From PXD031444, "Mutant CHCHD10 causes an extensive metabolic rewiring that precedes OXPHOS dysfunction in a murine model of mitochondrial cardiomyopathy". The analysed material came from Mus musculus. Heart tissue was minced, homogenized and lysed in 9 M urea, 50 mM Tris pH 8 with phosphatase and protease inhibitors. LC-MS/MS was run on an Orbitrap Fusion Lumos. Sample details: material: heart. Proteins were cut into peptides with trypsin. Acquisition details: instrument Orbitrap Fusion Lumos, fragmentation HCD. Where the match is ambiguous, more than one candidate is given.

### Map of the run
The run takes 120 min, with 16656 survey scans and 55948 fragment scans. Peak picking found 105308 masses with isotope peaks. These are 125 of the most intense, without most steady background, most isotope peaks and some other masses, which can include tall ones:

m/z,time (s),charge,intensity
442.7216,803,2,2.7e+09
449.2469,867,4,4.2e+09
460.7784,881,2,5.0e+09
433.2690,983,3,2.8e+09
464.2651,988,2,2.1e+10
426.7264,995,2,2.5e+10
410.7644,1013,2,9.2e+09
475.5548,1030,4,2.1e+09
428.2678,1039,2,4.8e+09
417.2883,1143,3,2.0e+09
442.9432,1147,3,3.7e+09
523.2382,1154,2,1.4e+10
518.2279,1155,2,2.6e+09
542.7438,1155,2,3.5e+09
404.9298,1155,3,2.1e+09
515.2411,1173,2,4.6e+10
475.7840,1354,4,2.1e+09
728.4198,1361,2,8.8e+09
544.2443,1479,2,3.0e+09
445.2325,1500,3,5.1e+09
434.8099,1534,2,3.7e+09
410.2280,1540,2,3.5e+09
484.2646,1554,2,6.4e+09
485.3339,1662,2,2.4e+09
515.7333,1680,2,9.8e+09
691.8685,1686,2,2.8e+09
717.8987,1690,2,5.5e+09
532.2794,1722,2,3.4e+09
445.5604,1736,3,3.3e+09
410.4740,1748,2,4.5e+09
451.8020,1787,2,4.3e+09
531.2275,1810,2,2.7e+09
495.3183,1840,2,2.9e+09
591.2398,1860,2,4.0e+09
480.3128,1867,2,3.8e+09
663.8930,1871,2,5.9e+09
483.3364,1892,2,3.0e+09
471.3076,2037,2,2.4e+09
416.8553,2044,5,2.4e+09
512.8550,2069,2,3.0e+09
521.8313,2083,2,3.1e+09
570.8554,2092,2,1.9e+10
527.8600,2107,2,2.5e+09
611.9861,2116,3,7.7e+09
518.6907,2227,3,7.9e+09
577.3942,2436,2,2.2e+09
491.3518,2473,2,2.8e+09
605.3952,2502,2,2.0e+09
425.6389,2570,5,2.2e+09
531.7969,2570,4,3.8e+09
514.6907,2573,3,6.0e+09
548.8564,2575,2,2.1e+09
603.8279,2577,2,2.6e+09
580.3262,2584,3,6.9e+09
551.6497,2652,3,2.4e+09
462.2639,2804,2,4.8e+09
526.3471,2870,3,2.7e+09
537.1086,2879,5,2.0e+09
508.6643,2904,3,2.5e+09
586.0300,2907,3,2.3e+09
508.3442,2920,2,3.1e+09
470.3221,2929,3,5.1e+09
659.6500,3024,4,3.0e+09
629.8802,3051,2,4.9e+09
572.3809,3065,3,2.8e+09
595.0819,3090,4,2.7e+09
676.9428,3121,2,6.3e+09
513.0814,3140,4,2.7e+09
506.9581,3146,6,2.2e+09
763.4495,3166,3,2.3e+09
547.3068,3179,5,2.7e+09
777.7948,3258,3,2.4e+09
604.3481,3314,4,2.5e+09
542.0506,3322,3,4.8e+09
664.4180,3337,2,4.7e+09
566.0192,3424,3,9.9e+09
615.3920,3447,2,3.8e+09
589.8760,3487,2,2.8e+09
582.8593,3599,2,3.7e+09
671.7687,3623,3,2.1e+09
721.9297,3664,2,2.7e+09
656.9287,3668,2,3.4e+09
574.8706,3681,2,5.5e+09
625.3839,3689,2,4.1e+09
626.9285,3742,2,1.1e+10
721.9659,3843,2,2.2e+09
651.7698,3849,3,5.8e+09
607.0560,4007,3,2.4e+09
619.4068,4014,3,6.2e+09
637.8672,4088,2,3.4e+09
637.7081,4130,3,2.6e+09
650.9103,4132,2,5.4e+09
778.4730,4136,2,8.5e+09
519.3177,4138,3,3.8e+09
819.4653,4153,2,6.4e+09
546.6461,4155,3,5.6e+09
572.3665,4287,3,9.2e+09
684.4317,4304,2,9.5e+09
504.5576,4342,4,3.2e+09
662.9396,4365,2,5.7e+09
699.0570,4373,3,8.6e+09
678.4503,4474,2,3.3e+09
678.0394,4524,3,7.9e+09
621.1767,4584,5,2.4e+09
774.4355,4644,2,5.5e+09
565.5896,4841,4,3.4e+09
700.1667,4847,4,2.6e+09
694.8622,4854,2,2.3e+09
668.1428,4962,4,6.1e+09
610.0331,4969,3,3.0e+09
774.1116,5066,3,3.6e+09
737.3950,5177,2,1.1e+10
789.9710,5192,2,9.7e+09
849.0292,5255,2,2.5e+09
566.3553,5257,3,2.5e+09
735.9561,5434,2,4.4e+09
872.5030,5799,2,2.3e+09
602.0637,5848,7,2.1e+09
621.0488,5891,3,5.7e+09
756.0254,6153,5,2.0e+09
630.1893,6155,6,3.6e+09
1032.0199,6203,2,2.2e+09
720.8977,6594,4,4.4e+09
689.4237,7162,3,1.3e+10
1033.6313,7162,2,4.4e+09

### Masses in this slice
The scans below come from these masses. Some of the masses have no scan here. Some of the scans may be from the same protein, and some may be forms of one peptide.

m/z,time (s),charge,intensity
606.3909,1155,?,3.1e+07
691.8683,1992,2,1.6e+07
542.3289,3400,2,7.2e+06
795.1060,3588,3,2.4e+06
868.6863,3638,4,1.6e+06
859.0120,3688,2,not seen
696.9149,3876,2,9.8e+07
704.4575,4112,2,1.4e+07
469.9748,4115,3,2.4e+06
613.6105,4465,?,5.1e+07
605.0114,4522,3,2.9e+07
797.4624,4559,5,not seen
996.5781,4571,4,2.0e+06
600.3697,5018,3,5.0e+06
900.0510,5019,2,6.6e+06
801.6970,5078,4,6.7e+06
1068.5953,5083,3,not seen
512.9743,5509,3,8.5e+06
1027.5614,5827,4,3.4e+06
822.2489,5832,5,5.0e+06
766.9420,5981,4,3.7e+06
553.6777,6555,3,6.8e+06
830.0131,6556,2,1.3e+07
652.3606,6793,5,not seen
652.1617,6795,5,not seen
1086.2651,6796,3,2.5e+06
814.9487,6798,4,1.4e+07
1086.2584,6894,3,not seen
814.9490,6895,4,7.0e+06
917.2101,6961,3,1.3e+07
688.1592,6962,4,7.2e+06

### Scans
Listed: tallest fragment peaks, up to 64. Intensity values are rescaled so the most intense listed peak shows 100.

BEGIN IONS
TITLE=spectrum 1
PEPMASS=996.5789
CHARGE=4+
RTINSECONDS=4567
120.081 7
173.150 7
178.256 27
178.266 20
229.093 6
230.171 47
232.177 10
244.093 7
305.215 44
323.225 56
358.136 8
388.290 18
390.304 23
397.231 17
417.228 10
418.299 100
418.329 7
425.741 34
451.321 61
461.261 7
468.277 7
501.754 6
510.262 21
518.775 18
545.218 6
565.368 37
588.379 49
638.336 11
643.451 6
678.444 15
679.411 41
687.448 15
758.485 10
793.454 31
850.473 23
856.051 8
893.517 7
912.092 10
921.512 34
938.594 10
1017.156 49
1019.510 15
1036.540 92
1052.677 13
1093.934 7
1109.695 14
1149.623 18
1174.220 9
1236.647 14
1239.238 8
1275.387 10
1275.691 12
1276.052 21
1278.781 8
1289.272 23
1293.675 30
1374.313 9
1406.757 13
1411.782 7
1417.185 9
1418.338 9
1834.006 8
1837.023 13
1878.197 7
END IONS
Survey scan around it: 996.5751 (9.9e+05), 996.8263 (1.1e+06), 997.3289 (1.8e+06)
Interpreted peaks:
451.321 → y1 +K[+304.2071]
588.379 → y2 +H
687.448 → y3 +V
758.485 → y4 +A
678.444 → y10+++
1289.272 → y15++
418.299 → b1 +[+304.2071]-I
565.368 → b2 +F
679.411 → b3 +N
793.454 → b4 +N
850.473 → b5 +G
921.512 → b6 +A
1036.540 → b7 +D
1149.623 → b8 +L
1236.647 → b9 +S
1293.675 → b10 +G
1406.757 → b11 +I
1019.510 → b7-NH3
390.304 → a1
893.517 → a6
229.093 → int NN
244.093 → int EN
358.136 → int NGAD
643.451 → int PLK[+304.2071]
120.081 → F immonium
305.215 → cleaved tag
Assignment: [+304.2071]-IFNNGADLSGITEENAPLK[+304.2071]LSK[+304.2071]AVHK[+304.2071] - 90%

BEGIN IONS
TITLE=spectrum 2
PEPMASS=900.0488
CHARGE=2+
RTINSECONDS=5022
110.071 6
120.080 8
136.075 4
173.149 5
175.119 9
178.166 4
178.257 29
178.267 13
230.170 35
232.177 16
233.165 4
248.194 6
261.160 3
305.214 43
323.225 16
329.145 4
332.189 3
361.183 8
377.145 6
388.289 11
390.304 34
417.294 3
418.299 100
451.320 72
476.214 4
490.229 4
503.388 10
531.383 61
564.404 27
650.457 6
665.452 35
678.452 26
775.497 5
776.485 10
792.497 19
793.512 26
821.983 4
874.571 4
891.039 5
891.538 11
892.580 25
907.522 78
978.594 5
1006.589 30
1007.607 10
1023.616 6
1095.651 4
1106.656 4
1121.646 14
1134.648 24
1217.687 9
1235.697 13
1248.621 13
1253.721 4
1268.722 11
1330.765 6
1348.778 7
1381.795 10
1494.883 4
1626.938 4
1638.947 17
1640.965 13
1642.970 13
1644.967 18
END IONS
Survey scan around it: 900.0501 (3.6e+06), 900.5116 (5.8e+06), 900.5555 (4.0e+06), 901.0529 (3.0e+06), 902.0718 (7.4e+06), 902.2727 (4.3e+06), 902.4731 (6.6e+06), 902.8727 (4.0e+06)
Interpreted peaks:
451.320 → y1 +K[+304.2071]
564.404 → y2 +L
665.452 → y3 +T
793.512 → y4 +Q
892.580 → y5 +V
1007.607 → y6 +D
1121.646 → y7 +N
1268.722 → y8 +F
1381.795 → y9 +L
418.299 → b1 +[+304.2071]-L
531.383 → b2 +L
678.452 → b3 +F
792.497 → b4 +N
907.522 → b5 +D
1006.589 → b6 +V
1134.648 → b7 +Q
1235.697 → b8 +T
1348.778 → b9 +L
775.497 → y4-H2O
776.485 → y4-NH3
874.571 → y5-H2O
1217.687 → b8-H2O
1330.765 → b9-H2O
390.304 → a1
503.388 → a2
650.457 → a3
978.594 → a6
1106.656 → a7
891.039 → prec-H2O++
891.538 → prec-NH3++
233.165 → int LF-CO
261.160 → int LF
329.145 → int NDV
377.145 → int FND
476.214 → int FNDV
490.229 → int LFND
120.080 → F immonium
305.214 → cleaved tag
Assignment: [+304.2071]-LLFNDVQTLK[+304.2071] - 99%

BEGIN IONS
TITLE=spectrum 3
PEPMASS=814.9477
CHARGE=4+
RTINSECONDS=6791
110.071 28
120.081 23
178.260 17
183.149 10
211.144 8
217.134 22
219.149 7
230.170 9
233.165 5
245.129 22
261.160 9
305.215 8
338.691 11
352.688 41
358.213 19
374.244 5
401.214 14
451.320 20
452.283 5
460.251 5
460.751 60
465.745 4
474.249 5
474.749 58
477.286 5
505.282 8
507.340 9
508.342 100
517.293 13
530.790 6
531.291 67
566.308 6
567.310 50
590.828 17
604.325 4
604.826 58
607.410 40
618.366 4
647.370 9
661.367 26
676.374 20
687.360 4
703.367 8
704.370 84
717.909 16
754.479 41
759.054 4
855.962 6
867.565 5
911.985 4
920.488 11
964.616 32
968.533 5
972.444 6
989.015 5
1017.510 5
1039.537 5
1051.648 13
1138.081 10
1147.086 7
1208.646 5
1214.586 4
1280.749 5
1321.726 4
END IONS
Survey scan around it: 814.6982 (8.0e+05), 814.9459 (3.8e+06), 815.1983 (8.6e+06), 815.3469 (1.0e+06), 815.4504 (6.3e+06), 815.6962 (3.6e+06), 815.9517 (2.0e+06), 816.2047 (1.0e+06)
Interpreted peaks:
451.320 → y1 +K[+304.2071]
508.342 → y2 +G
607.410 → y3 +V
754.479 → y4 +F
867.565 → y5 +I
964.616 → y6 +P
1051.648 → y7 +S
1280.749 → y9 +TQ
911.985 → y13++
968.533 → y14++ +I
452.283 → b1 +[+304.2071]-F
567.310 → b2 +D
704.370 → b3 +H
352.688 → b3++
401.214 → b4++ +P
474.749 → b5++ +F
531.291 → b6++ +L
1208.646 → b7 +F
604.826 → b7++
1321.726 → b8 +I
661.367 → b8++
717.909 → b9++ +I
855.962 → b11++ +FE
920.488 → b12++ +E
989.015 → b13++ +H
1039.537 → b14++ +T
1147.086 → b16++ +QS
465.745 → b5-H2O++
1138.081 → b16-H2O++
676.374 → a3
183.149 → int PI-CO
211.144 → int PI
217.134 → int PF-CO
233.165 → int FL-CO
245.129 → int PF
261.160 → int FL
358.213 → int PFL
374.244 → int LFI
505.282 → int PFLF
618.366 → int PFLFI
110.071 → H immonium
120.081 → F immonium
305.215 → cleaved tag
Assignment: [+304.2071]-FDHPFLFIIFEEHTQSPIFVGK[+304.2071] - 50%; alternatively [+304.2071]-FDHPFLFIIFEEHTQSPLFVGK[+304.2071] - 50%
The sequence fits with Ile and with Leu.

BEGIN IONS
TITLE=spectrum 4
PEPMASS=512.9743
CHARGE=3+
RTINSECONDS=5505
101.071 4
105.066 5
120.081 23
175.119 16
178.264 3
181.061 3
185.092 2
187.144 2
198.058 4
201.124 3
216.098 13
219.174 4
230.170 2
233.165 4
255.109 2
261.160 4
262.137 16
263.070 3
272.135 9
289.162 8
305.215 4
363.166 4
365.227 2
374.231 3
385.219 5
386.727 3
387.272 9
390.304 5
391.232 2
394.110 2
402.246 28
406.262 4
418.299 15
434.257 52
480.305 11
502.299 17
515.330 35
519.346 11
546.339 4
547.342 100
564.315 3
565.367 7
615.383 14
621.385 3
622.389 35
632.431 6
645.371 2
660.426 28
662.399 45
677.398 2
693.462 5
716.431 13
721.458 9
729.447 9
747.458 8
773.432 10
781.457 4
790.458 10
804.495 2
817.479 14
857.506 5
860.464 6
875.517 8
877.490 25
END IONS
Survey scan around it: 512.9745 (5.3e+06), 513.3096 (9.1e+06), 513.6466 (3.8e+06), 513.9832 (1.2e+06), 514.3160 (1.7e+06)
Interpreted peaks:
175.119 → y1 +R
289.162 → y2 +N
402.246 → y3 +L
515.330 → y4 +L
662.399 → y5 +F
790.458 → y6 +Q
877.490 → y7 +S
434.257 → b1 +[+304.2071]-E
547.342 → b2 +L
660.426 → b3 +I
747.458 → b4 +S
875.517 → b5 +Q
272.135 → y2-NH3
385.219 → y3-NH3
645.371 → y5-NH3
773.432 → y6-NH3
860.464 → y7-NH3
729.447 → b4-H2O
857.506 → b5-H2O
406.262 → a1
519.346 → a2
632.431 → a3
201.124 → int IS
216.098 → int SQ
233.165 → int FL-CO
261.160 → int FL
363.166 → int SQF
101.071 → Q immonium
120.081 → F immonium
305.215 → cleaved tag
Assignment: [+304.2071]-ELISQFLLNR - 99%
Likely interfering peptide: [+304.2071]-IFGVTTLDIVR [z=3] - y3 387.272, y4 502.299, b2 565.367, y5 615.383, b3 622.389, y6 716.431, b4 721.458, y7 817.479

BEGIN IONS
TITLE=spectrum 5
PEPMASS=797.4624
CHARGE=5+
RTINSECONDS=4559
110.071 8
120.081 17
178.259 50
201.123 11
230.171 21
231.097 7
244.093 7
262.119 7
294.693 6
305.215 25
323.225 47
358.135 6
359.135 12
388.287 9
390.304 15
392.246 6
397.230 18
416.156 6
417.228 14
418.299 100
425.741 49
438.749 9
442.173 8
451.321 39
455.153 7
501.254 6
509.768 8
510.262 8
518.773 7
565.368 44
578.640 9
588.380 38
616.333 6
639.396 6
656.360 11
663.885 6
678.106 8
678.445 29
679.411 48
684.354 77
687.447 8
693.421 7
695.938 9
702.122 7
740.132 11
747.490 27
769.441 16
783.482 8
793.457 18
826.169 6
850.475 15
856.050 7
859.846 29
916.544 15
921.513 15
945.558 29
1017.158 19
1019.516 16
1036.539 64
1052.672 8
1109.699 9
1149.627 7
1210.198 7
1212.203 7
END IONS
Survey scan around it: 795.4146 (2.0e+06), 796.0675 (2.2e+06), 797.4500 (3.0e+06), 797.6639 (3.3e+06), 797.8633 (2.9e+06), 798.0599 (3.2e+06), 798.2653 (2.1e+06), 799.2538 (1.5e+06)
Same neutral mass as scan 1, at another charge and at about the same time. The peaks in common include scan 1's b5, b6, b7, b8, y1, y2, y3 and y10+++.
Interpreted peaks:
451.321 → y1 +K[+304.2071]
588.380 → y2 +H
294.693 → y2++
687.447 → y3 +V
1017.158 → y10++
678.445 → y10+++
1052.672 → y11++ +A
702.122 → y11+++
1109.699 → y12++ +N
740.132 → y12+++
826.169 → y14+++ +EE
859.846 → y15+++ +T
916.544 → y17+++ +GI
945.558 → y18+++ +S
418.299 → b1 +[+304.2071]-I
565.368 → b2 +F
679.411 → b3 +N
793.457 → b4 +N
850.475 → b5 +G
921.513 → b6 +A
1036.539 → b7 +D
1149.627 → b8 +L
1019.516 → b7-NH3
390.304 → a1
201.123 → int LS
231.097 → int TE
244.093 → int EN
262.119 → int FN
358.135 → int NGAD
110.071 → H immonium
120.081 → F immonium
305.215 → cleaved tag
Assignment: [+304.2071]-IFNNGADLSGITEENAPLK[+304.2071]LSK[+304.2071]AVHK[+304.2071] - 90%

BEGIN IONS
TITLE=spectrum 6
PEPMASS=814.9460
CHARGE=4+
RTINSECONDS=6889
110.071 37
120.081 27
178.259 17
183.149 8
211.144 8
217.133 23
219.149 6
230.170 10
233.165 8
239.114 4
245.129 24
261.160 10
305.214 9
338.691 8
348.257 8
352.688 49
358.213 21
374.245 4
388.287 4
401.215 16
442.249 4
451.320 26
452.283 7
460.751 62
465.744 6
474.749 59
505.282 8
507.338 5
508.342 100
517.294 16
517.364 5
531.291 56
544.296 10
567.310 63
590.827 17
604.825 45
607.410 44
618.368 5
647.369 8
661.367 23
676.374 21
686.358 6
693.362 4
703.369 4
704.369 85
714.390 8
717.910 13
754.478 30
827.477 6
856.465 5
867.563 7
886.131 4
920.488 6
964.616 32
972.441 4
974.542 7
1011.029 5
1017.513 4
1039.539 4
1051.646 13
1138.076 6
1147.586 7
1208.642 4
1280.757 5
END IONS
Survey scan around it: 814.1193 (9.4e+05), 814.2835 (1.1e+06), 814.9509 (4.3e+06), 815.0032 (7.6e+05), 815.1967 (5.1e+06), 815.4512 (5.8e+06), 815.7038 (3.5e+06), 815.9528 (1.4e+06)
Interpreted peaks:
451.320 → y1 +K[+304.2071]
508.342 → y2 +G
607.410 → y3 +V
754.478 → y4 +F
867.563 → y5 +I
964.616 → y6 +P
1051.646 → y7 +S
1280.757 → y9 +TQ
452.283 → b1 +[+304.2071]-F
567.310 → b2 +D
704.369 → b3 +H
352.688 → b3++
401.215 → b4++ +P
474.749 → b5++ +F
531.291 → b6++ +L
1208.642 → b7 +F
604.825 → b7++
661.367 → b8++ +I
717.910 → b9++ +I
920.488 → b12++ +FEE
1039.539 → b14++ +HT
693.362 → b14+++
686.358 → b3-H2O
465.744 → b5-H2O++
1138.076 → b16-H2O++
676.374 → a3
183.149 → int PI-CO
211.144 → int PI
217.133 → int PF-CO
233.165 → int FL-CO
239.114 → int HT
245.129 → int PF
261.160 → int FL
358.213 → int PFL
374.245 → int LFI
505.282 → int PFLF
618.368 → int PFLFI
110.071 → H immonium
120.081 → F immonium
305.214 → cleaved tag
Assignment: [+304.2071]-FDHPFLFIIFEEHTQSPIFVGK[+304.2071] - 50%; alternatively [+304.2071]-FDHPFLFIIFEEHTQSPLFVGK[+304.2071] - 50%
The sequence fits with Ile and with Leu.

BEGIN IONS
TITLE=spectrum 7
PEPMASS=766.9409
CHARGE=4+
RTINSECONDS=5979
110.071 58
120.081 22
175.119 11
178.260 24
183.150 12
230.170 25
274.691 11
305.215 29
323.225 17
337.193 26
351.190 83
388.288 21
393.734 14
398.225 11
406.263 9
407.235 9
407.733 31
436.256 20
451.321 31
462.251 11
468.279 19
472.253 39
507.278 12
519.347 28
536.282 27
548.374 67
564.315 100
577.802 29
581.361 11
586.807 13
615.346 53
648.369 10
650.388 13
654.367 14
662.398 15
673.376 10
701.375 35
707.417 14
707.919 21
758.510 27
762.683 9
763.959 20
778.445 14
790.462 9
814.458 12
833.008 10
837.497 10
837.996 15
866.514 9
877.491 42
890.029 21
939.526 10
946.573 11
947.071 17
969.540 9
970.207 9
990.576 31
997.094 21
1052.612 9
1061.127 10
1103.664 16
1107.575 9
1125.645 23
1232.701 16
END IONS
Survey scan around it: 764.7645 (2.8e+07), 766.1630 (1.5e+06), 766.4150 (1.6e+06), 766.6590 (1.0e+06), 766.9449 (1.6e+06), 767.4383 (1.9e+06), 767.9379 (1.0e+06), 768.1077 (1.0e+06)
Interpreted peaks:
175.119 → y1 +R
662.398 → y5
790.462 → y6 +Q
877.491 → y7 +S
990.576 → y8 +I
1103.664 → y9 +L
1232.701 → y10 +E
833.008 → y11++ +K[+304.2071]
890.029 → y12++ +N
946.573 → y13++ +L
997.094 → y14++ +T
1061.127 → y15++ +Q
1125.645 → y16++ +E
436.256 → b1 +[+304.2071]-M
564.315 → b2 +Q
701.375 → b3 +H
351.190 → b3++
814.458 → b4 +L
407.733 → b4++
472.253 → b5++ +E
536.282 → b6++ +Q
586.807 → b7++ +T
654.367 → b11+++
1052.612 → y15-NH3++
577.802 → b7-H2O++
673.376 → a3
110.071 → H immonium
120.081 → F immonium
305.215 → cleaved tag
947.071 → y13++ iso1
Assignment: [+304.2071]-MQHLEQTLNK[+304.2071]ELISQFLLNR isolated at M+1 - 99%

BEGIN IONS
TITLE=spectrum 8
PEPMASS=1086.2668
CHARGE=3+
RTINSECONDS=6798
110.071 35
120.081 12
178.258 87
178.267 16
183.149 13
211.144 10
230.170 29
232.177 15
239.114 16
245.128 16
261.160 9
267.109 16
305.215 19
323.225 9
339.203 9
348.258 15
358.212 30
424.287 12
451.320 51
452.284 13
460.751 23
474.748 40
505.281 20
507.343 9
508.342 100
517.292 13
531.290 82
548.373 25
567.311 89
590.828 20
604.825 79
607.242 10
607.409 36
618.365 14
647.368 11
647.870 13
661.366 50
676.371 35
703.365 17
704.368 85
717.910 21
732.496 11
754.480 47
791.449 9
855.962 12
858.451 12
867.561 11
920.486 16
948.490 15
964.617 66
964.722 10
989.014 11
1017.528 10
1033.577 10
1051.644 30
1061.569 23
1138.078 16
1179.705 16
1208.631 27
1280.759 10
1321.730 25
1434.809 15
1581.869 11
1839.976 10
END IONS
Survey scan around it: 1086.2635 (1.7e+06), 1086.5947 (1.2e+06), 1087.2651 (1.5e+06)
Interpreted peaks:
451.320 → y1 +K[+304.2071]
508.342 → y2 +G
607.409 → y3 +V
754.480 → y4 +F
867.561 → y5 +I
964.617 → y6 +P
1051.644 → y7 +S
1179.705 → y8 +Q
1280.759 → y9 +T
452.284 → b1 +[+304.2071]-F
567.311 → b2 +D
704.368 → b3 +H
948.490 → b5 +PF
474.748 → b5++
1061.569 → b6 +L
531.290 → b6++
1208.631 → b7 +F
604.825 → b7++
1321.730 → b8 +I
661.366 → b8++
1434.809 → b9 +I
717.910 → b9++
1581.869 → b10 +F
791.449 → b10++
855.962 → b11++ +E
1839.976 → b12 +E
920.486 → b12++
989.014 → b13++ +H
1138.078 → b16-H2O++
424.287 → a1
676.371 → a3
1033.577 → a6
183.149 → int PI-CO
211.144 → int PI
239.114 → int HT
245.128 → int PF
261.160 → int FL
267.109 → int EH
358.212 → int PFL
505.281 → int PFLF
618.365 → int PFLFI
110.071 → H immonium
120.081 → F immonium
305.215 → cleaved tag
Assignment: [+304.2071]-FDHPFLFIIFEEHTQSPIFVGK[+304.2071] - 50%; alternatively [+304.2071]-FDHPFLFIIFEEHTQSPLFVGK[+304.2071] - 50%
The sequence fits with Ile and with Leu.

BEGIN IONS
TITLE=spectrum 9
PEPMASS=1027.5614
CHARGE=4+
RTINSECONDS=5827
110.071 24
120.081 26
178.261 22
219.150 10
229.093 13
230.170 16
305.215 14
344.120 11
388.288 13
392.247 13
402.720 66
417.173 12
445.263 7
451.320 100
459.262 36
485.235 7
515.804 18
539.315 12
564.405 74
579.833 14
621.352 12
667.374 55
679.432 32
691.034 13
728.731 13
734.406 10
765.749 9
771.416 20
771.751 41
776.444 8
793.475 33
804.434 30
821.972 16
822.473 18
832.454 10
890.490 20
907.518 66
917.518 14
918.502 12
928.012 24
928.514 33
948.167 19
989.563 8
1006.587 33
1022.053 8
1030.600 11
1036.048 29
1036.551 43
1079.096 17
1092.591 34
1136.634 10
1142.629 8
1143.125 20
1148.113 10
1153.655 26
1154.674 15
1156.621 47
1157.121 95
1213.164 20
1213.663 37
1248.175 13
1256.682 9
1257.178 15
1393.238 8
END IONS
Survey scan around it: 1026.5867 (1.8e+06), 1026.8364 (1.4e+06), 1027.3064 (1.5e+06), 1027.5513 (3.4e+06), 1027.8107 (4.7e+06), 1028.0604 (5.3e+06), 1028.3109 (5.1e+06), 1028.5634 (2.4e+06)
Interpreted peaks:
451.320 → y1 +K[+304.2071]
564.405 → y2 +L
679.432 → y3 +D
793.475 → y4 +N
907.518 → y5 +N
1006.587 → y6 +V
1153.655 → y7 +F
392.247 → b1 +[+304.2071]-S
539.315 → b2 +F
667.374 → b3 +Q
804.434 → b4 +H
402.720 → b4++
917.518 → b5 +L
459.262 → b5++
1030.600 → b6 +L
515.804 → b6++
579.833 → b7++ +Q
821.972 → b11++
928.012 → b13++ +PD
1036.048 → b15++ +SE
691.034 → b15+++
1092.591 → b16++ +L
728.731 → b16+++
1156.621 → b17++ +Q
771.416 → b17+++
1213.164 → b18++ +L
1256.682 → b19++ +S
776.444 → y4-NH3
890.490 → y5-NH3
989.563 → y6-NH3
1136.634 → y7-NH3
621.352 → b8-H2O++
1148.113 → b17-NH3++
1248.175 → b19-NH3++
229.093 → int NN
344.120 → int NND
110.071 → H immonium
120.081 → F immonium
305.215 → cleaved tag
771.751 → b17+++ iso1
822.473 → b11++ iso1
928.514 → b13++ iso1
1036.551 → b15++ iso1
1157.121 → b17++ iso1
1213.663 → b18++ iso1
1257.178 → b19++ iso1
Assignment: [+304.2071]-SFQHLLQTLNRPDSELQLSTGNGLFVNNDLK[+304.2071] - 99%

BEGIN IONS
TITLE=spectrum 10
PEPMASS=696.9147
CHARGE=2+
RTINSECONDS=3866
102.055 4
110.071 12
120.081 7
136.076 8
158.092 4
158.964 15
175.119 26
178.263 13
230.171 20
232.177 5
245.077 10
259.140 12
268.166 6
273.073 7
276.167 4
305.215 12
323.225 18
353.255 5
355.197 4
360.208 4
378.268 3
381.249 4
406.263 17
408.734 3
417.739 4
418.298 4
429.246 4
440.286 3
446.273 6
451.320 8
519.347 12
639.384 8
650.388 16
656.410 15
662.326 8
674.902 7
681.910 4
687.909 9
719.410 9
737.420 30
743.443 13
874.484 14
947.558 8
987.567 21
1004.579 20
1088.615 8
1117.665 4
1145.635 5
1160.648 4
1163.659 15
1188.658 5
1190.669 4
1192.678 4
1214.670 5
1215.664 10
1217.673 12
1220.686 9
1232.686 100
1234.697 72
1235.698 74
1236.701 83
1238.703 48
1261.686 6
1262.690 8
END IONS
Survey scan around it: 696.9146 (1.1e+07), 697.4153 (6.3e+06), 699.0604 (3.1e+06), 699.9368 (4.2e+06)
Interpreted peaks:
175.119 → y1 +R
276.167 → y2 +T
446.273 → y4 +GI
656.410 → y6 +PL
743.443 → y7 +S
874.484 → y8 +M
987.567 → y9 +L
406.263 → b1 +[+304.2071]-T
519.347 → b2 +L
650.388 → b3 +M
737.420 → b4 +S
947.558 → b6 +PL
1004.579 → b7 +G
1117.665 → b8 +I
158.092 → y1-NH3
259.140 → y2-NH3
429.246 → y4-NH3
639.384 → y6-NH3
719.410 → b4-H2O
378.268 → a1
687.909 → prec-H2O++
268.166 → int PLG
355.197 → int SPLG
381.249 → int PLGI
305.215 → cleaved tag
Assignment: [+304.2071]-TLMSPLGITR - 99%

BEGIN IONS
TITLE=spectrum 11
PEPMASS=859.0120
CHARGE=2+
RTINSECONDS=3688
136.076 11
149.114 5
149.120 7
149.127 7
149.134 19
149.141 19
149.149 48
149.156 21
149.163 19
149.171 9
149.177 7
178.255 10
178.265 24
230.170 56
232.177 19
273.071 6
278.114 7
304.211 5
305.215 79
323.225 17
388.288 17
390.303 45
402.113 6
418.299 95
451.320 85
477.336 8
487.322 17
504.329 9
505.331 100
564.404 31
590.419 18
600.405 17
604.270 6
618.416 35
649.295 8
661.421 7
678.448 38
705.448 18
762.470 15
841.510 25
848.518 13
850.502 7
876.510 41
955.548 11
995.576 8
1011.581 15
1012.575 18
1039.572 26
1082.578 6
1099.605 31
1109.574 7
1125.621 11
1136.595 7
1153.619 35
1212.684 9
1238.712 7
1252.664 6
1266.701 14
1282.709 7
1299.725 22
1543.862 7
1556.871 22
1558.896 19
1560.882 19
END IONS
Interpreted peaks:
451.320 → y1 +K[+304.2071]
564.404 → y2 +L
678.448 → y3 +N
841.510 → y4 +Y
955.548 → y5 +N
1012.575 → y6 +G
1099.605 → y7 +S
1212.684 → y8 +I
1299.725 → y9 +S
418.299 → b1 +[+304.2071]-L
505.331 → b2 +S
618.416 → b3 +I
705.448 → b4 +S
762.470 → b5 +G
876.510 → b6 +N
1039.572 → b7 +Y
1153.619 → b8 +N
1266.701 → b9 +L
661.421 → y3-NH3
1082.578 → y7-NH3
487.322 → b2-H2O
600.405 → b3-H2O
1136.595 → b8-NH3
390.303 → a1
477.336 → a2
590.419 → a3
848.518 → a6
1011.581 → a7
1125.621 → a8
1238.712 → a9
850.502 → prec-NH3++
278.114 → int NY
136.076 → Y immonium
305.215 → cleaved tag
Assignment: [+304.2071]-LSISGNYNLK[+304.2071] - 99%

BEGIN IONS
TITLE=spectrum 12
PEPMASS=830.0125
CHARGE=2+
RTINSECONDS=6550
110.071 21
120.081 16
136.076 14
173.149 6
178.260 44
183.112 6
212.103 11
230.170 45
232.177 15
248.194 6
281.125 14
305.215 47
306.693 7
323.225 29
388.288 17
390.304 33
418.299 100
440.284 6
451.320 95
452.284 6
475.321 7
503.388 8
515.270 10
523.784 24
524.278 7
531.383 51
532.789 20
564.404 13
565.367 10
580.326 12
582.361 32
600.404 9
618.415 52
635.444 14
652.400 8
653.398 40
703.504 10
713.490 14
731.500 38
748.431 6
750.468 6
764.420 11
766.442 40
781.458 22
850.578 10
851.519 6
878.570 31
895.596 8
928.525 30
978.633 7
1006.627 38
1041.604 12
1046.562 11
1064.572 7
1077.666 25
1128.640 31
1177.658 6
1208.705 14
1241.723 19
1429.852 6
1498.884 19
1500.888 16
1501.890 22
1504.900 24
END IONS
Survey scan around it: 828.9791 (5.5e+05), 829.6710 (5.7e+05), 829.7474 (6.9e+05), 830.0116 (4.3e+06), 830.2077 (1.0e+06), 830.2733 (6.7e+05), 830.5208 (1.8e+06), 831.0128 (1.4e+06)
Interpreted peaks:
451.320 → y1 +K[+304.2071]
582.361 → y2 +M
653.398 → y3 +A
781.458 → y4 +Q
928.525 → y5 +F
1041.604 → y6 +L
1128.640 → y7 +S
1241.723 → y8 +I
418.299 → b1 +[+304.2071]-L
531.383 → b2 +I
618.415 → b3 +S
731.500 → b4 +L
878.570 → b5 +F
1006.627 → b6 +Q
1077.666 → b7 +A
1208.705 → b8 +M
600.404 → b3-H2O
713.490 → b4-H2O
390.304 → a1
503.388 → a2
703.504 → a4
850.578 → a5
978.633 → a6
120.081 → F immonium
305.215 → cleaved tag
Assignment: [+304.2071]-LISLFQAMK[+304.2071] - 99%

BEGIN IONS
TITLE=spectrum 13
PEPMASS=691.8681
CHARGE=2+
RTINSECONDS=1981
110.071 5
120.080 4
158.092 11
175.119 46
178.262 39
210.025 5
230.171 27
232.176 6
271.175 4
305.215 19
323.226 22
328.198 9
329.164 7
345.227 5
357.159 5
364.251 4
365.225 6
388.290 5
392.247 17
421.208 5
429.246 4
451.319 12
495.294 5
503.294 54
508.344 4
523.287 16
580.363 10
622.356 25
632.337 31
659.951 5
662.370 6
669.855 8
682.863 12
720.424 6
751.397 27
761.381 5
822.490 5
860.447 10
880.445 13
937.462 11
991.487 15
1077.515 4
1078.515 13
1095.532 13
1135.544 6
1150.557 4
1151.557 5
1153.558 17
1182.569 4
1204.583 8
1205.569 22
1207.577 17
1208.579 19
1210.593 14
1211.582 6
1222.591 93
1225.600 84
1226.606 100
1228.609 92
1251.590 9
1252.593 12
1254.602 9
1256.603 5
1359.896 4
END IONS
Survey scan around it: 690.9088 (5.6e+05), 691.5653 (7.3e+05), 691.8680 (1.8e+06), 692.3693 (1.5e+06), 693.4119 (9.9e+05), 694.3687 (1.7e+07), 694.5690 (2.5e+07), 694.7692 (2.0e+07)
Interpreted peaks:
175.119 → y1 +R
345.227 → y3 +GL
503.294 → y5 +GT
632.337 → y6 +E
761.381 → y7 +E
860.447 → y8 +V
991.487 → y9 +M
392.247 → b1 +[+304.2071]-S
523.287 → b2 +M
622.356 → b3 +V
751.397 → b4 +E
880.445 → b5 +E
937.462 → b6 +G
1095.532 → b8 +TG
158.092 → y1-NH3
271.175 → y2-NH3
328.198 → y3-NH3
429.246 → y4-NH3
1077.515 → b8-H2O
364.251 → a1
495.294 → a2
682.863 → prec-H2O++
305.215 → cleaved tag
Assignment: [+304.2071]-SMVEEGTGLR - 99%

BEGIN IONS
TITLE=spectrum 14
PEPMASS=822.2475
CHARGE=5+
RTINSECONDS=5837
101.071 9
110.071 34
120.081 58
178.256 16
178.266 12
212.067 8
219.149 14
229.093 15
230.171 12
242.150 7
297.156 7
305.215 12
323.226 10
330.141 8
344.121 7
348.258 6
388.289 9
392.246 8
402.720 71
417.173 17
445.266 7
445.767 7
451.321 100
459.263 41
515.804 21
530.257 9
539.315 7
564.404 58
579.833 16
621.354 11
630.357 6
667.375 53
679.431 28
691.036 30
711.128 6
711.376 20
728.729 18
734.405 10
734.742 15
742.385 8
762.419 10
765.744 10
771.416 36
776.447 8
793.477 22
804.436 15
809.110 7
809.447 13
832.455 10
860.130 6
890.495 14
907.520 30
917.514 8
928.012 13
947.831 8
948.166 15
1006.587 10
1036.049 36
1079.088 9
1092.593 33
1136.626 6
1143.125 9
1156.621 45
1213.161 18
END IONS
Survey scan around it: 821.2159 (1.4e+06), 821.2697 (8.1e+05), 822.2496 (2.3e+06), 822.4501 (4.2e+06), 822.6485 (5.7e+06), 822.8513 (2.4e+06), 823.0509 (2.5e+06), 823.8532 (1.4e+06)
Same neutral mass as scan 9, in a different charge state and at about the same time. Recurring here: scan 9's b17+++, b18++, y1, y2, y3, y4, y5 and y6.
Interpreted peaks:
451.321 → y1 +K[+304.2071]
564.404 → y2 +L
679.431 → y3 +D
793.477 → y4 +N
907.520 → y5 +N
1006.587 → y6 +V
392.246 → b1 +[+304.2071]-S
539.315 → b2 +F
667.375 → b3 +Q
804.436 → b4 +H
402.720 → b4++
917.514 → b5 +L
459.263 → b5++
515.804 → b6++ +L
579.833 → b7++ +Q
630.357 → b8++ +T
928.012 → b13++
1036.049 → b15++ +SE
691.036 → b15+++
1092.593 → b16++ +L
728.729 → b16+++
1156.621 → b17++ +Q
771.416 → b17+++
1213.161 → b18++ +L
809.110 → b18+++
947.831 → b23+++
776.447 → y4-NH3
890.495 → y5-NH3
1136.626 → y7-NH3
621.354 → b8-H2O++
229.093 → int NN
242.150 → int LQ
330.141 → int TGNG
344.121 → int NND
101.071 → Q immonium
110.071 → H immonium
120.081 → F immonium
305.215 → cleaved tag
809.447 → b18+++ iso1
948.166 → b23+++ iso1
Assignment: [+304.2071]-SFQHLLQTLNRPDSELQLSTGNGLFVNNDLK[+304.2071] - 99%

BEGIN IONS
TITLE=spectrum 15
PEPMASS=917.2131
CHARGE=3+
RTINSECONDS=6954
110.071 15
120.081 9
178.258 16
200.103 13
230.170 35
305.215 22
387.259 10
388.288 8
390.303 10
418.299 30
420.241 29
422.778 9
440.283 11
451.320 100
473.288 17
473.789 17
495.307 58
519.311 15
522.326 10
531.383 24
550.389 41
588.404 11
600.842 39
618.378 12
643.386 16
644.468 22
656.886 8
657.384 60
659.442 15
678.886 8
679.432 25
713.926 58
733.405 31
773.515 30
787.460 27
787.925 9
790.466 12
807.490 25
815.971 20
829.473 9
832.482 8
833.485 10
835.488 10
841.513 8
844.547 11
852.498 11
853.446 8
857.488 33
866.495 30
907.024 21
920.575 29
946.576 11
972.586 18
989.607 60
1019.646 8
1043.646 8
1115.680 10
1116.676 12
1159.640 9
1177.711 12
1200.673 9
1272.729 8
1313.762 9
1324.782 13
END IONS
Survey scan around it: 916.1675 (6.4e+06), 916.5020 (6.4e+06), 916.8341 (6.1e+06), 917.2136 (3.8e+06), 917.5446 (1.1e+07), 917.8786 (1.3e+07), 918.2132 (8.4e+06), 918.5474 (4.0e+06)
Interpreted peaks:
989.607 → y6
495.307 → y6++
418.299 → b1 +[+304.2071]-L
531.383 → b2 +L
644.468 → b3 +L
773.515 → b4 +E
844.547 → b5 +A
1043.646 → b7 +QA
390.303 → a1
120.081 → F immonium
305.215 → cleaved tag
Assignment: [+304.2071]-LLLEAQAATGFLLDPVK[+304.2071]GER - 90%

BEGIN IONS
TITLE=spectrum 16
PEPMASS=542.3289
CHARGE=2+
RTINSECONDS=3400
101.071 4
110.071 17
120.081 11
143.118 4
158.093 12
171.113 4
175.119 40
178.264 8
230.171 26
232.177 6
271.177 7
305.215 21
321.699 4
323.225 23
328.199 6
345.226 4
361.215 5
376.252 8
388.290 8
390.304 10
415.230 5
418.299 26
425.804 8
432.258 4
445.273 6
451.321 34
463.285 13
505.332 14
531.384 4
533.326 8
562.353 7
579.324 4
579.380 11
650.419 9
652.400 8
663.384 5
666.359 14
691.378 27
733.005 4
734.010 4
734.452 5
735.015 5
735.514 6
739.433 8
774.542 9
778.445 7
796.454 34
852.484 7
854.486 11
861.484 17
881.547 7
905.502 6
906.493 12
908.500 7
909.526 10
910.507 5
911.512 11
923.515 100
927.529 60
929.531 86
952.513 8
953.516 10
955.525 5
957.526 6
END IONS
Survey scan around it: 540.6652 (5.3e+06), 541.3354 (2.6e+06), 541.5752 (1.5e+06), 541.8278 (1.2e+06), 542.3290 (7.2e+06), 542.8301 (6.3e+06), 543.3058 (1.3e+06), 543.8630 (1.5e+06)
Interpreted peaks:
175.119 → y1 +R
345.226 → y3 +GL
432.258 → y4 +S
579.324 → y5 +F
666.359 → y6 +S
418.299 → b1 +[+304.2071]-L
505.332 → b2 +S
652.400 → b3 +F
739.433 → b4 +S
796.454 → b5 +G
158.093 → y1-NH3
271.177 → y2-NH3
328.199 → y3-NH3
415.230 → y4-NH3
778.445 → b5-H2O
390.304 → a1
533.326 → prec-H2O++
120.081 → F immonium
305.215 → cleaved tag
Assignment: [+304.2071]-LSFSGLR - 99%

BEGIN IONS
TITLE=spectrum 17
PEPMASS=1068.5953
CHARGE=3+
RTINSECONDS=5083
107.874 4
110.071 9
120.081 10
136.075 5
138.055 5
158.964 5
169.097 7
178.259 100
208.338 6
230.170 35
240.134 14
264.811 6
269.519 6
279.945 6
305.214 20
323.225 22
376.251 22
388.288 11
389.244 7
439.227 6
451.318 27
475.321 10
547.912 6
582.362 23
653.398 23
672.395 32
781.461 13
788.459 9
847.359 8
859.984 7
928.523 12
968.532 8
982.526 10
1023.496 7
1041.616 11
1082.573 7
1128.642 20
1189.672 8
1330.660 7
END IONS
Interpreted peaks:
451.318 → y1 +K[+304.2071]
582.362 → y2 +M
653.398 → y3 +A
781.461 → y4 +Q
928.523 → y5 +F
1041.616 → y6 +L
1128.642 → y7 +S
376.251 → b1 +[+304.2071]-A
475.321 → b2 +V
672.395 → b7++
120.081 → F immonium
136.075 → Y immonium
305.214 → cleaved tag
Assignment: [+304.2071]-AVTGYK[+304.2071]DPYSGNTISLFQAMK[+304.2071] - 99%

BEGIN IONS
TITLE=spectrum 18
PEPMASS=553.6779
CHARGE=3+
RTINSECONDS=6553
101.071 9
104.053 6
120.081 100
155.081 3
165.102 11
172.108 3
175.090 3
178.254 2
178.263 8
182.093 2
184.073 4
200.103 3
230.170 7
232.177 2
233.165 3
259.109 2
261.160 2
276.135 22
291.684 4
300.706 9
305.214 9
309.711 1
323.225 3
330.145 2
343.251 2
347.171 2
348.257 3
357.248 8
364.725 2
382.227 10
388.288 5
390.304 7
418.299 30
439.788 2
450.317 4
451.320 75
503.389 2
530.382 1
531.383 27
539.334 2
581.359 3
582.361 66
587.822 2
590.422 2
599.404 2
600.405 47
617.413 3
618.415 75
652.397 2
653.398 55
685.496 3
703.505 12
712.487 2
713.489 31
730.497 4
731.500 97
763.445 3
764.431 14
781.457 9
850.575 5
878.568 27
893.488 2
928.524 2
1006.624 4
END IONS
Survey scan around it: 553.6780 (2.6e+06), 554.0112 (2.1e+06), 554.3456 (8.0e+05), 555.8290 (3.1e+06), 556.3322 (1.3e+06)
The same neutral mass as scan 12, at another charge and at about the same time. Shared peaks include that scan's b4, b5, b6, y1, y2, y3, y4 and y5.
Interpreted peaks:
451.320 → y1 +K[+304.2071]
582.361 → y2 +M
291.684 → y2++
653.398 → y3 +A
781.457 → y4 +Q
928.524 → y5 +F
418.299 → b1 +[+304.2071]-L
531.383 → b2 +I
618.415 → b3 +S
731.500 → b4 +L
878.568 → b5 +F
1006.624 → b6 +Q
763.445 → y4-H2O
764.431 → y4-NH3
600.405 → b3-H2O
713.489 → b4-H2O
390.304 → a1
503.389 → a2
590.422 → a3
703.505 → a4
850.575 → a5
172.108 → int QA-CO
200.103 → int QA
233.165 → int LF-CO
261.160 → int LF
276.135 → int FQ
347.171 → int FQA
101.071 → Q immonium
104.053 → M immonium
120.081 → F immonium
305.214 → cleaved tag
Assignment: [+304.2071]-LISLFQAMK[+304.2071] - 99%

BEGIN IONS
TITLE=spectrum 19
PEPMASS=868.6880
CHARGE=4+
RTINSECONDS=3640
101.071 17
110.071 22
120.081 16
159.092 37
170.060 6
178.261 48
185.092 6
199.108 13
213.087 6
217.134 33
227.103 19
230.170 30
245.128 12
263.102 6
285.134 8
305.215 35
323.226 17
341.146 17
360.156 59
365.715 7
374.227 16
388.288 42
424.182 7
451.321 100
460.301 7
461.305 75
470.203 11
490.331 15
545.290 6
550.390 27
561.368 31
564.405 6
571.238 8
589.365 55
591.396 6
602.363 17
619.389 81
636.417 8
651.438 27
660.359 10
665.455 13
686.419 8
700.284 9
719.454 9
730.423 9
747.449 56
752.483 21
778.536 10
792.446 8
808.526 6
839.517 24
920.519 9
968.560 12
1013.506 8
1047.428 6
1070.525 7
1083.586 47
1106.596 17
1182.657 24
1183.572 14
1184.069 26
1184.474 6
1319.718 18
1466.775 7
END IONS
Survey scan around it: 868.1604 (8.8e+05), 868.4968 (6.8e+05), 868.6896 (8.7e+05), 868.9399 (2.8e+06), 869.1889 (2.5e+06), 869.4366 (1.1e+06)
Interpreted peaks:
451.321 → y1 +K[+304.2071]
550.390 → y2 +V
651.438 → y3 +T
752.483 → y4 +T
839.517 → y5 +S
968.560 → y6 +E
1083.586 → y7 +D
1182.657 → y8 +V
1319.718 → y9 +H
660.359 → y9++
1466.775 → y10 +F
1013.506 → y15++
1070.525 → y16++ +N
1183.572 → y18++ +PE
619.389 → b2 +WK[+304.2071]
747.449 → b3 +Q
374.227 → b3++
1106.596 → b6 +PFD
602.363 → b2-NH3
730.423 → b3-NH3
365.715 → b3-NH3++
545.290 → b6-NH3++
591.396 → a2
719.454 → a3
185.092 → int DP-CO
199.108 → int PE-CO
213.087 → int DP
217.134 → int PF-CO
227.103 → int PE
245.128 → int PF
263.102 → int FD
285.134 → int FH
341.146 → int PEN
360.156 → int PFD
561.368 → int K[+304.2071]Q
571.238 → int PENTE
700.284 → int PENTEE
101.071 → Q immonium
110.071 → H immonium
120.081 → F immonium
159.092 → W immonium
305.215 → cleaved tag
1184.069 → y18++ iso1
Assignment: WK[+304.2071]QPFDPENTEEAEFHVDESTTVK[+304.2071] - 99%

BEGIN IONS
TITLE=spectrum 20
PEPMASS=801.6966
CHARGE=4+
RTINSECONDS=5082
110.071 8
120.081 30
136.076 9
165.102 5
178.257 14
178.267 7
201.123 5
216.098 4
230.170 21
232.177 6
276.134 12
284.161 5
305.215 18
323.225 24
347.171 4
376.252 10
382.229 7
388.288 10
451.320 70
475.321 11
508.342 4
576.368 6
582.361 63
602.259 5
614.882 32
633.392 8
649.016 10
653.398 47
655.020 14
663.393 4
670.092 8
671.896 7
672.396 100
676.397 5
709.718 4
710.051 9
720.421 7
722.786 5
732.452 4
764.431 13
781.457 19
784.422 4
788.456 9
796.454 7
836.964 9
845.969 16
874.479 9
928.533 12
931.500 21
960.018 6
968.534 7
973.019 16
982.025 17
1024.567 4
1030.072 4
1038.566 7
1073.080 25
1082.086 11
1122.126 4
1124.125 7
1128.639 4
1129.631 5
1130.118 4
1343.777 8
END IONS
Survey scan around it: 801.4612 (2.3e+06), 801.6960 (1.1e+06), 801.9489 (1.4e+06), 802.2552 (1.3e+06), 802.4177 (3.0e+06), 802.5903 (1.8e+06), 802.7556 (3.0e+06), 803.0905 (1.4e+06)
Same neutral mass as scan 17, in a different charge state and at about the same time. Recurring here: that scan's b2, b7++, y1, y2, y3, y4, y5 and y7.
Interpreted peaks:
451.320 → y1 +K[+304.2071]
582.361 → y2 +M
653.398 → y3 +A
781.457 → y4 +Q
928.533 → y5 +F
1128.639 → y7 +SL
671.896 → y9++ +TI
376.252 → b1 +[+304.2071]-A
475.321 → b2 +V
576.368 → b3 +T
633.392 → b4 +G
796.454 → b5 +Y
614.882 → b6++ +K[+304.2071]
1343.777 → b7 +D
672.396 → b7++
845.969 → b10++ +PYS
874.479 → b11++ +G
931.500 → b12++ +N
982.025 → b13++ +T
1038.566 → b14++ +I
1082.086 → b15++ +S
764.431 → y4-NH3
663.393 → b7-H2O++
836.964 → b10-H2O++
973.019 → b13-H2O++
1073.080 → b15-H2O++
1130.118 → b16-NH3++
201.123 → int VT
216.098 → int NT
276.134 → int FQ
347.171 → int FQA
120.081 → F immonium
136.076 → Y immonium
305.215 → cleaved tag
Assignment: [+304.2071]-AVTGYK[+304.2071]DPYSGNTISLFQAMK[+304.2071] - 99%

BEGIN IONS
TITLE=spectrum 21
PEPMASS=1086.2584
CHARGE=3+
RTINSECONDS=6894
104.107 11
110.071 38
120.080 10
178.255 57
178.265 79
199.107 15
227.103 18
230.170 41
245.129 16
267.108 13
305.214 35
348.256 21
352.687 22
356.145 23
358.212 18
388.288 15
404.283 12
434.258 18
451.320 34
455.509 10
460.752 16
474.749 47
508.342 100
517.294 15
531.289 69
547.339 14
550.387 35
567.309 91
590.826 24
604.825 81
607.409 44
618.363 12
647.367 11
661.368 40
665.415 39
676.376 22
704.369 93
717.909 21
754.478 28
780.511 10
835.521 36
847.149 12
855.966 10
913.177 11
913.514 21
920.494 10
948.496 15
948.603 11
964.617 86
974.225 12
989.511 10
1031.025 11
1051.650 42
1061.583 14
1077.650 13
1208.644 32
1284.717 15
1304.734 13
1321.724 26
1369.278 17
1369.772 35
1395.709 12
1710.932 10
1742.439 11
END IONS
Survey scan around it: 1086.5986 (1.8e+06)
Interpreted peaks:
451.320 → y1 +K[+304.2071]
508.342 → y2 +G
607.409 → y3 +V
754.478 → y4 +F
964.617 → y6 +PI
1051.650 → y7 +S
567.309 → b2 +[+304.2071]-FD
704.369 → b3 +H
352.687 → b3++
948.496 → b5 +PF
474.749 → b5++
1061.583 → b6 +L
531.289 → b6++
1208.644 → b7 +F
604.825 → b7++
1321.724 → b8 +I
661.368 → b8++
717.909 → b9++ +I
1710.932 → b11 +FE
855.966 → b11++
920.494 → b12++ +E
676.376 → a3
245.129 → int PF
267.108 → int EH
358.212 → int PFL
618.363 → int PFLFI
110.071 → H immonium
120.080 → F immonium
305.214 → cleaved tag
Assignment: [+304.2071]-FDHPFLFIIFEEHTQSPIFVGK[+304.2071] - 50%; alternatively [+304.2071]-FDHPFLFIIFEEHTQSPLFVGK[+304.2071] - 50%
The sequence fits with Ile and with Leu.

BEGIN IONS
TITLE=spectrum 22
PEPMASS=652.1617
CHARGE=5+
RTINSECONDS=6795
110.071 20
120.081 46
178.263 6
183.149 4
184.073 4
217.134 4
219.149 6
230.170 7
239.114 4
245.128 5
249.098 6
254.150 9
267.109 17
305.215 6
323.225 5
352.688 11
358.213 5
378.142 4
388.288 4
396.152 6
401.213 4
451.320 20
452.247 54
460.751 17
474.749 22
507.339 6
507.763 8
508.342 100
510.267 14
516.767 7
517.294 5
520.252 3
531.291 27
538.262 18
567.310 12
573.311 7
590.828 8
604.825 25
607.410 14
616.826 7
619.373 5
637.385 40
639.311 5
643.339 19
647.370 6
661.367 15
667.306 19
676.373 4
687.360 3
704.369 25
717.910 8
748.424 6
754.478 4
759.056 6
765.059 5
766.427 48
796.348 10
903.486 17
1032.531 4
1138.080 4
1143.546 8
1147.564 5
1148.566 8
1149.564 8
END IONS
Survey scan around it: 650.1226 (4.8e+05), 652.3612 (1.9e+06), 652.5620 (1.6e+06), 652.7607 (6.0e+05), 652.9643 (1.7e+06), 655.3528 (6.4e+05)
Interpreted peaks:
451.320 → y1 +K[+304.2071]
508.342 → y2 +G
607.410 → y3 +V
754.478 → y4 +F
567.310 → b2 +[+304.2071]-FD
704.369 → b3 +H
352.688 → b3++
401.213 → b4++ +P
474.749 → b5++ +F
531.291 → b6++ +L
604.825 → b7++ +F
661.367 → b8++ +I
717.910 → b9++ +I
765.059 → b16+++
1138.080 → b16-H2O++
676.373 → a3
217.134 → int PF-CO
239.114 → int HT
245.128 → int PF
249.098 → int EH-H2O
267.109 → int EH
358.213 → int PFL
378.142 → int EEH-H2O
396.152 → int EEH
110.071 → H immonium
120.081 → F immonium
305.215 → cleaved tag
Assignment: [+304.2071]-FDHPFLFIIFEEHTQSPIFVGK[+304.2071] - 50%; alternatively [+304.2071]-FDHPFLFIIFEEHTQSPLFVGK[+304.2071] - 50%
The sequence fits with Ile and with Leu.

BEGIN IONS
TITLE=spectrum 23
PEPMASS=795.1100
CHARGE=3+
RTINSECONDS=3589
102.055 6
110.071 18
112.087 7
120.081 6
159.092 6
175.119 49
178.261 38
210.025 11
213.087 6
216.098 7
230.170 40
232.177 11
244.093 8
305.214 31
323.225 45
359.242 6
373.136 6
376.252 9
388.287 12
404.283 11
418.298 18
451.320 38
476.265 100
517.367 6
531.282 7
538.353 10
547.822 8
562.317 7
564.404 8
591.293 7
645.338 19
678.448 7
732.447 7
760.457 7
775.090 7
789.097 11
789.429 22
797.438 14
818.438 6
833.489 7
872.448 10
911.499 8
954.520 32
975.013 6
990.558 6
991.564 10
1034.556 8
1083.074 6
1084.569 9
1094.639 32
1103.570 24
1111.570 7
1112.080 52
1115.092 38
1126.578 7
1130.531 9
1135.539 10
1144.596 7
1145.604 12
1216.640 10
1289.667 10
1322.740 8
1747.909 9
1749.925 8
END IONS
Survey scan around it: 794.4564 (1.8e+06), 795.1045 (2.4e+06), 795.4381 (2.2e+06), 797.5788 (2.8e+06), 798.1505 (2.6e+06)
Interpreted peaks:
175.119 → y1 +R
476.265 → y4 +GMI
591.293 → y5 +D
1094.639 → y7 +K[+304.2071]A
547.822 → y7++
1322.740 → y9 +LD
797.438 → y11++ +RD
911.499 → y13++ +VE
376.252 → b1 +[+304.2071]-A
562.317 → b3 +GE
531.282 → b7++
1289.667 → b9 +LD
645.338 → b9++
954.520 → b12++ +K[+304.2071]AD
789.097 → prec-H2O+++
789.429 → prec-NH3+++
244.093 → int ADG
102.055 → E immonium
112.087 → R-NH3 immonium
305.214 → cleaved tag
Assignment: [+304.2071]-AGEVERDLDK[+304.2071]ADGMIR - 90%

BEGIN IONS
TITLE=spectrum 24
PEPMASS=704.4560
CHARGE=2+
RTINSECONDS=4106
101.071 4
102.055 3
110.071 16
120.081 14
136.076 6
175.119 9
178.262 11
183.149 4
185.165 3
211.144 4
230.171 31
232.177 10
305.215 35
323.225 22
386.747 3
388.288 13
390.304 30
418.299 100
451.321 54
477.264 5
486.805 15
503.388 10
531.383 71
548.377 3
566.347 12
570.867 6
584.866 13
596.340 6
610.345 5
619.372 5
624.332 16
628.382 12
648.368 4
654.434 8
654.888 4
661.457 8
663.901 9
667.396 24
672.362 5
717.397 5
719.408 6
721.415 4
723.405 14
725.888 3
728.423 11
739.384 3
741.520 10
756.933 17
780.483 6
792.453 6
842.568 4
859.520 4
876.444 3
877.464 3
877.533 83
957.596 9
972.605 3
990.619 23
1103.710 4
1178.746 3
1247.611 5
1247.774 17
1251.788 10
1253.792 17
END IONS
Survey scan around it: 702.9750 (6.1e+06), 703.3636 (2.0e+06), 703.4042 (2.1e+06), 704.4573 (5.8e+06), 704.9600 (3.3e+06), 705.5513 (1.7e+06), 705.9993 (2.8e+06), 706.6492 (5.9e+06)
Interpreted peaks:
451.321 → y1 +K[+304.2071]
566.347 → y2 +D
667.396 → y3 +T
780.483 → y4 +L
877.533 → y5 +P
990.619 → y6 +L
418.299 → b1 +[+304.2071]-L
531.383 → b2 +L
741.520 → b4 +PL
842.568 → b5 +T
957.596 → b6 +D
859.520 → y5-H2O
972.605 → y6-H2O
486.805 → y6-H2O++
390.304 → a1
503.388 → a2
183.149 → int LP-CO
211.144 → int LP
305.215 → cleaved tag
Assignment: [+304.2071]-LLPLTDK[+304.2071] - 99%

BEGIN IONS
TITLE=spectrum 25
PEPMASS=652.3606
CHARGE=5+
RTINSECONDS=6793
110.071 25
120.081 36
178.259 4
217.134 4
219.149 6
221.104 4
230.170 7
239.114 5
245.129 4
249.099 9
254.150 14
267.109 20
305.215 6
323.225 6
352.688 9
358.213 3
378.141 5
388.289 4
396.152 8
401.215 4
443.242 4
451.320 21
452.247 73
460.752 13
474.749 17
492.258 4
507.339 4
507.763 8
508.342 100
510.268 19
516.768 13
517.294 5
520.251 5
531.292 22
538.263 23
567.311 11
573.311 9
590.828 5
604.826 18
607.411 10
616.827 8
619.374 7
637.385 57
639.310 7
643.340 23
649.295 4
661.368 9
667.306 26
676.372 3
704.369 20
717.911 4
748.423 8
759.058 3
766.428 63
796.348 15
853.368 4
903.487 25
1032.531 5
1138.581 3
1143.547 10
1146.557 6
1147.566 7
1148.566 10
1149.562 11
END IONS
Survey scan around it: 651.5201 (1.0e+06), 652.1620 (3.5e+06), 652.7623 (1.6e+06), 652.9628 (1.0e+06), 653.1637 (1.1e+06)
Interpreted peaks:
451.320 → y1 +K[+304.2071]
508.342 → y2 +G
607.411 → y3 +V
567.311 → b2 +[+304.2071]-FD
704.369 → b3 +H
352.688 → b3++
401.215 → b4++ +P
474.749 → b5++ +F
531.292 → b6++ +L
604.826 → b7++ +F
661.368 → b8++ +I
717.911 → b9++ +I
1138.581 → b16-NH3++
676.372 → a3
358.213 → int PFL
378.141 → int EEH-H2O
396.152 → int EEH
110.071 → H immonium
120.081 → F immonium
305.215 → cleaved tag
Assignment: [+304.2071]-FDHPFLFIIFEEHTQSPIFVGK[+304.2071] isolated at M+1 - 70%; alternatively [+304.2071]-FDHPFLFIIFEEHTQSPLFVGK[+304.2071] isolated at M+1 - 25%
The sequence fits with Ile and with Leu.

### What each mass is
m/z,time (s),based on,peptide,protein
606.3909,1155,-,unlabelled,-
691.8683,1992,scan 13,[+304.2071]-SMVEEGTGLR,Plec
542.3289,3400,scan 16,[+304.2071]-LSFSGLR,Plec (or a close relative)
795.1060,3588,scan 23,[+304.2071]-AGEVERDLDK[+304.2071]ADGMIR,Plec
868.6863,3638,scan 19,WK[+304.2071]QPFDPENTEEAEFHVDESTTVK[+304.2071],Serpina1d
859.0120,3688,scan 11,[+304.2071]-LSISGNYNLK[+304.2071],Serpina1d
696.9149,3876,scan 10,[+304.2071]-TLMSPLGITR,Serpina1d (or a close relative)
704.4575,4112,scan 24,[+304.2071]-LLPLTDK[+304.2071],Plec
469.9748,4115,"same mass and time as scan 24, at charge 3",[+304.2071]-LLPLTDK[+304.2071],Plec
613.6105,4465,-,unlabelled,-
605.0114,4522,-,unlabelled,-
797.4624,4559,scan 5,[+304.2071]-IFNNGADLSGITEENAPLK[+304.2071]LSK[+304.2071]AVHK[+304.2071],Serpina1d (or a close relative)
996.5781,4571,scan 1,[+304.2071]-IFNNGADLSGITEENAPLK[+304.2071]LSK[+304.2071]AVHK[+304.2071],Serpina1d (or a close relative)
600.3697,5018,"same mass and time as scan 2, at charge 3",[+304.2071]-LLFNDVQTLK[+304.2071],Plec
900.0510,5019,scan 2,[+304.2071]-LLFNDVQTLK[+304.2071],Plec
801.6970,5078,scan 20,[+304.2071]-AVTGYK[+304.2071]DPYSGNTISLFQAMK[+304.2071],Plec
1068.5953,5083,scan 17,[+304.2071]-AVTGYK[+304.2071]DPYSGNTISLFQAMK[+304.2071],Plec
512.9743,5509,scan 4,[+304.2071]-ELISQFLLNR,Serpina1d
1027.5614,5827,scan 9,[+304.2071]-SFQHLLQTLNRPDSELQLSTGNGLFVNNDLK[+304.2071],Serpina1d (or a close relative)
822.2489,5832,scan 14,[+304.2071]-SFQHLLQTLNRPDSELQLSTGNGLFVNNDLK[+304.2071],Serpina1d (or a close relative)
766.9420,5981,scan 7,[+304.2071]-MQHLEQTLNK[+304.2071]ELISQFLLNR isolated at M+1,Serpina1d
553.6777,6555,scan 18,[+304.2071]-LISLFQAMK[+304.2071],Plec
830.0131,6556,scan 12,[+304.2071]-LISLFQAMK[+304.2071],Plec
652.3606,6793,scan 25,[+304.2071]-FDHPFLFIIFEEHTQSPIFVGK[+304.2071] isolated at M+1 (I or L uncertain),Serpina1d (or a close relative)
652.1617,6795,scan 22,[+304.2071]-FDHPFLFIIFEEHTQSPIFVGK[+304.2071] (I or L uncertain),Serpina1d (or a close relative)
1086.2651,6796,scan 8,[+304.2071]-FDHPFLFIIFEEHTQSPIFVGK[+304.2071] (I or L uncertain),Serpina1d (or a close relative)
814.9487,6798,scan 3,[+304.2071]-FDHPFLFIIFEEHTQSPIFVGK[+304.2071] (I or L uncertain),Serpina1d (or a close relative)
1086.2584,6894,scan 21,[+304.2071]-FDHPFLFIIFEEHTQSPIFVGK[+304.2071] (I or L uncertain),Serpina1d (or a close relative)
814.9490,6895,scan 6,[+304.2071]-FDHPFLFIIFEEHTQSPIFVGK[+304.2071] (I or L uncertain),Serpina1d (or a close relative)
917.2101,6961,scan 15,[+304.2071]-LLLEAQAATGFLLDPVK[+304.2071]GER,Plec
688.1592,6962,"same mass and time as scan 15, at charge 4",[+304.2071]-LLLEAQAATGFLLDPVK[+304.2071]GER,Plec

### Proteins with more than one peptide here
- Scans 1, 3, 4, 5, 6, 7, 8, 9, 10, 11, 14, 19, 21, 22 and 25: 8 peptides of Alpha-1-antitrypsin 1-4 (Serpina1d, Q00897). These scans cover residues 113-143, 212-235, 278-297, 309-354 and 385-406 of its 413 residues. 4 of the peptides could also come from a close relative.
- Scans 2, 12, 13, 15, 16, 17, 18, 20, 23 and 24: 8 peptides of Plectin (Plec, Q9QXS1). These scans cover residues 583-608, 3025-3031, 3447-3453, 3576-3596, 3866-3885, 4166-4174 and 4597-4606 of its 4691 residues. 1 of the peptides could also come from a close relative.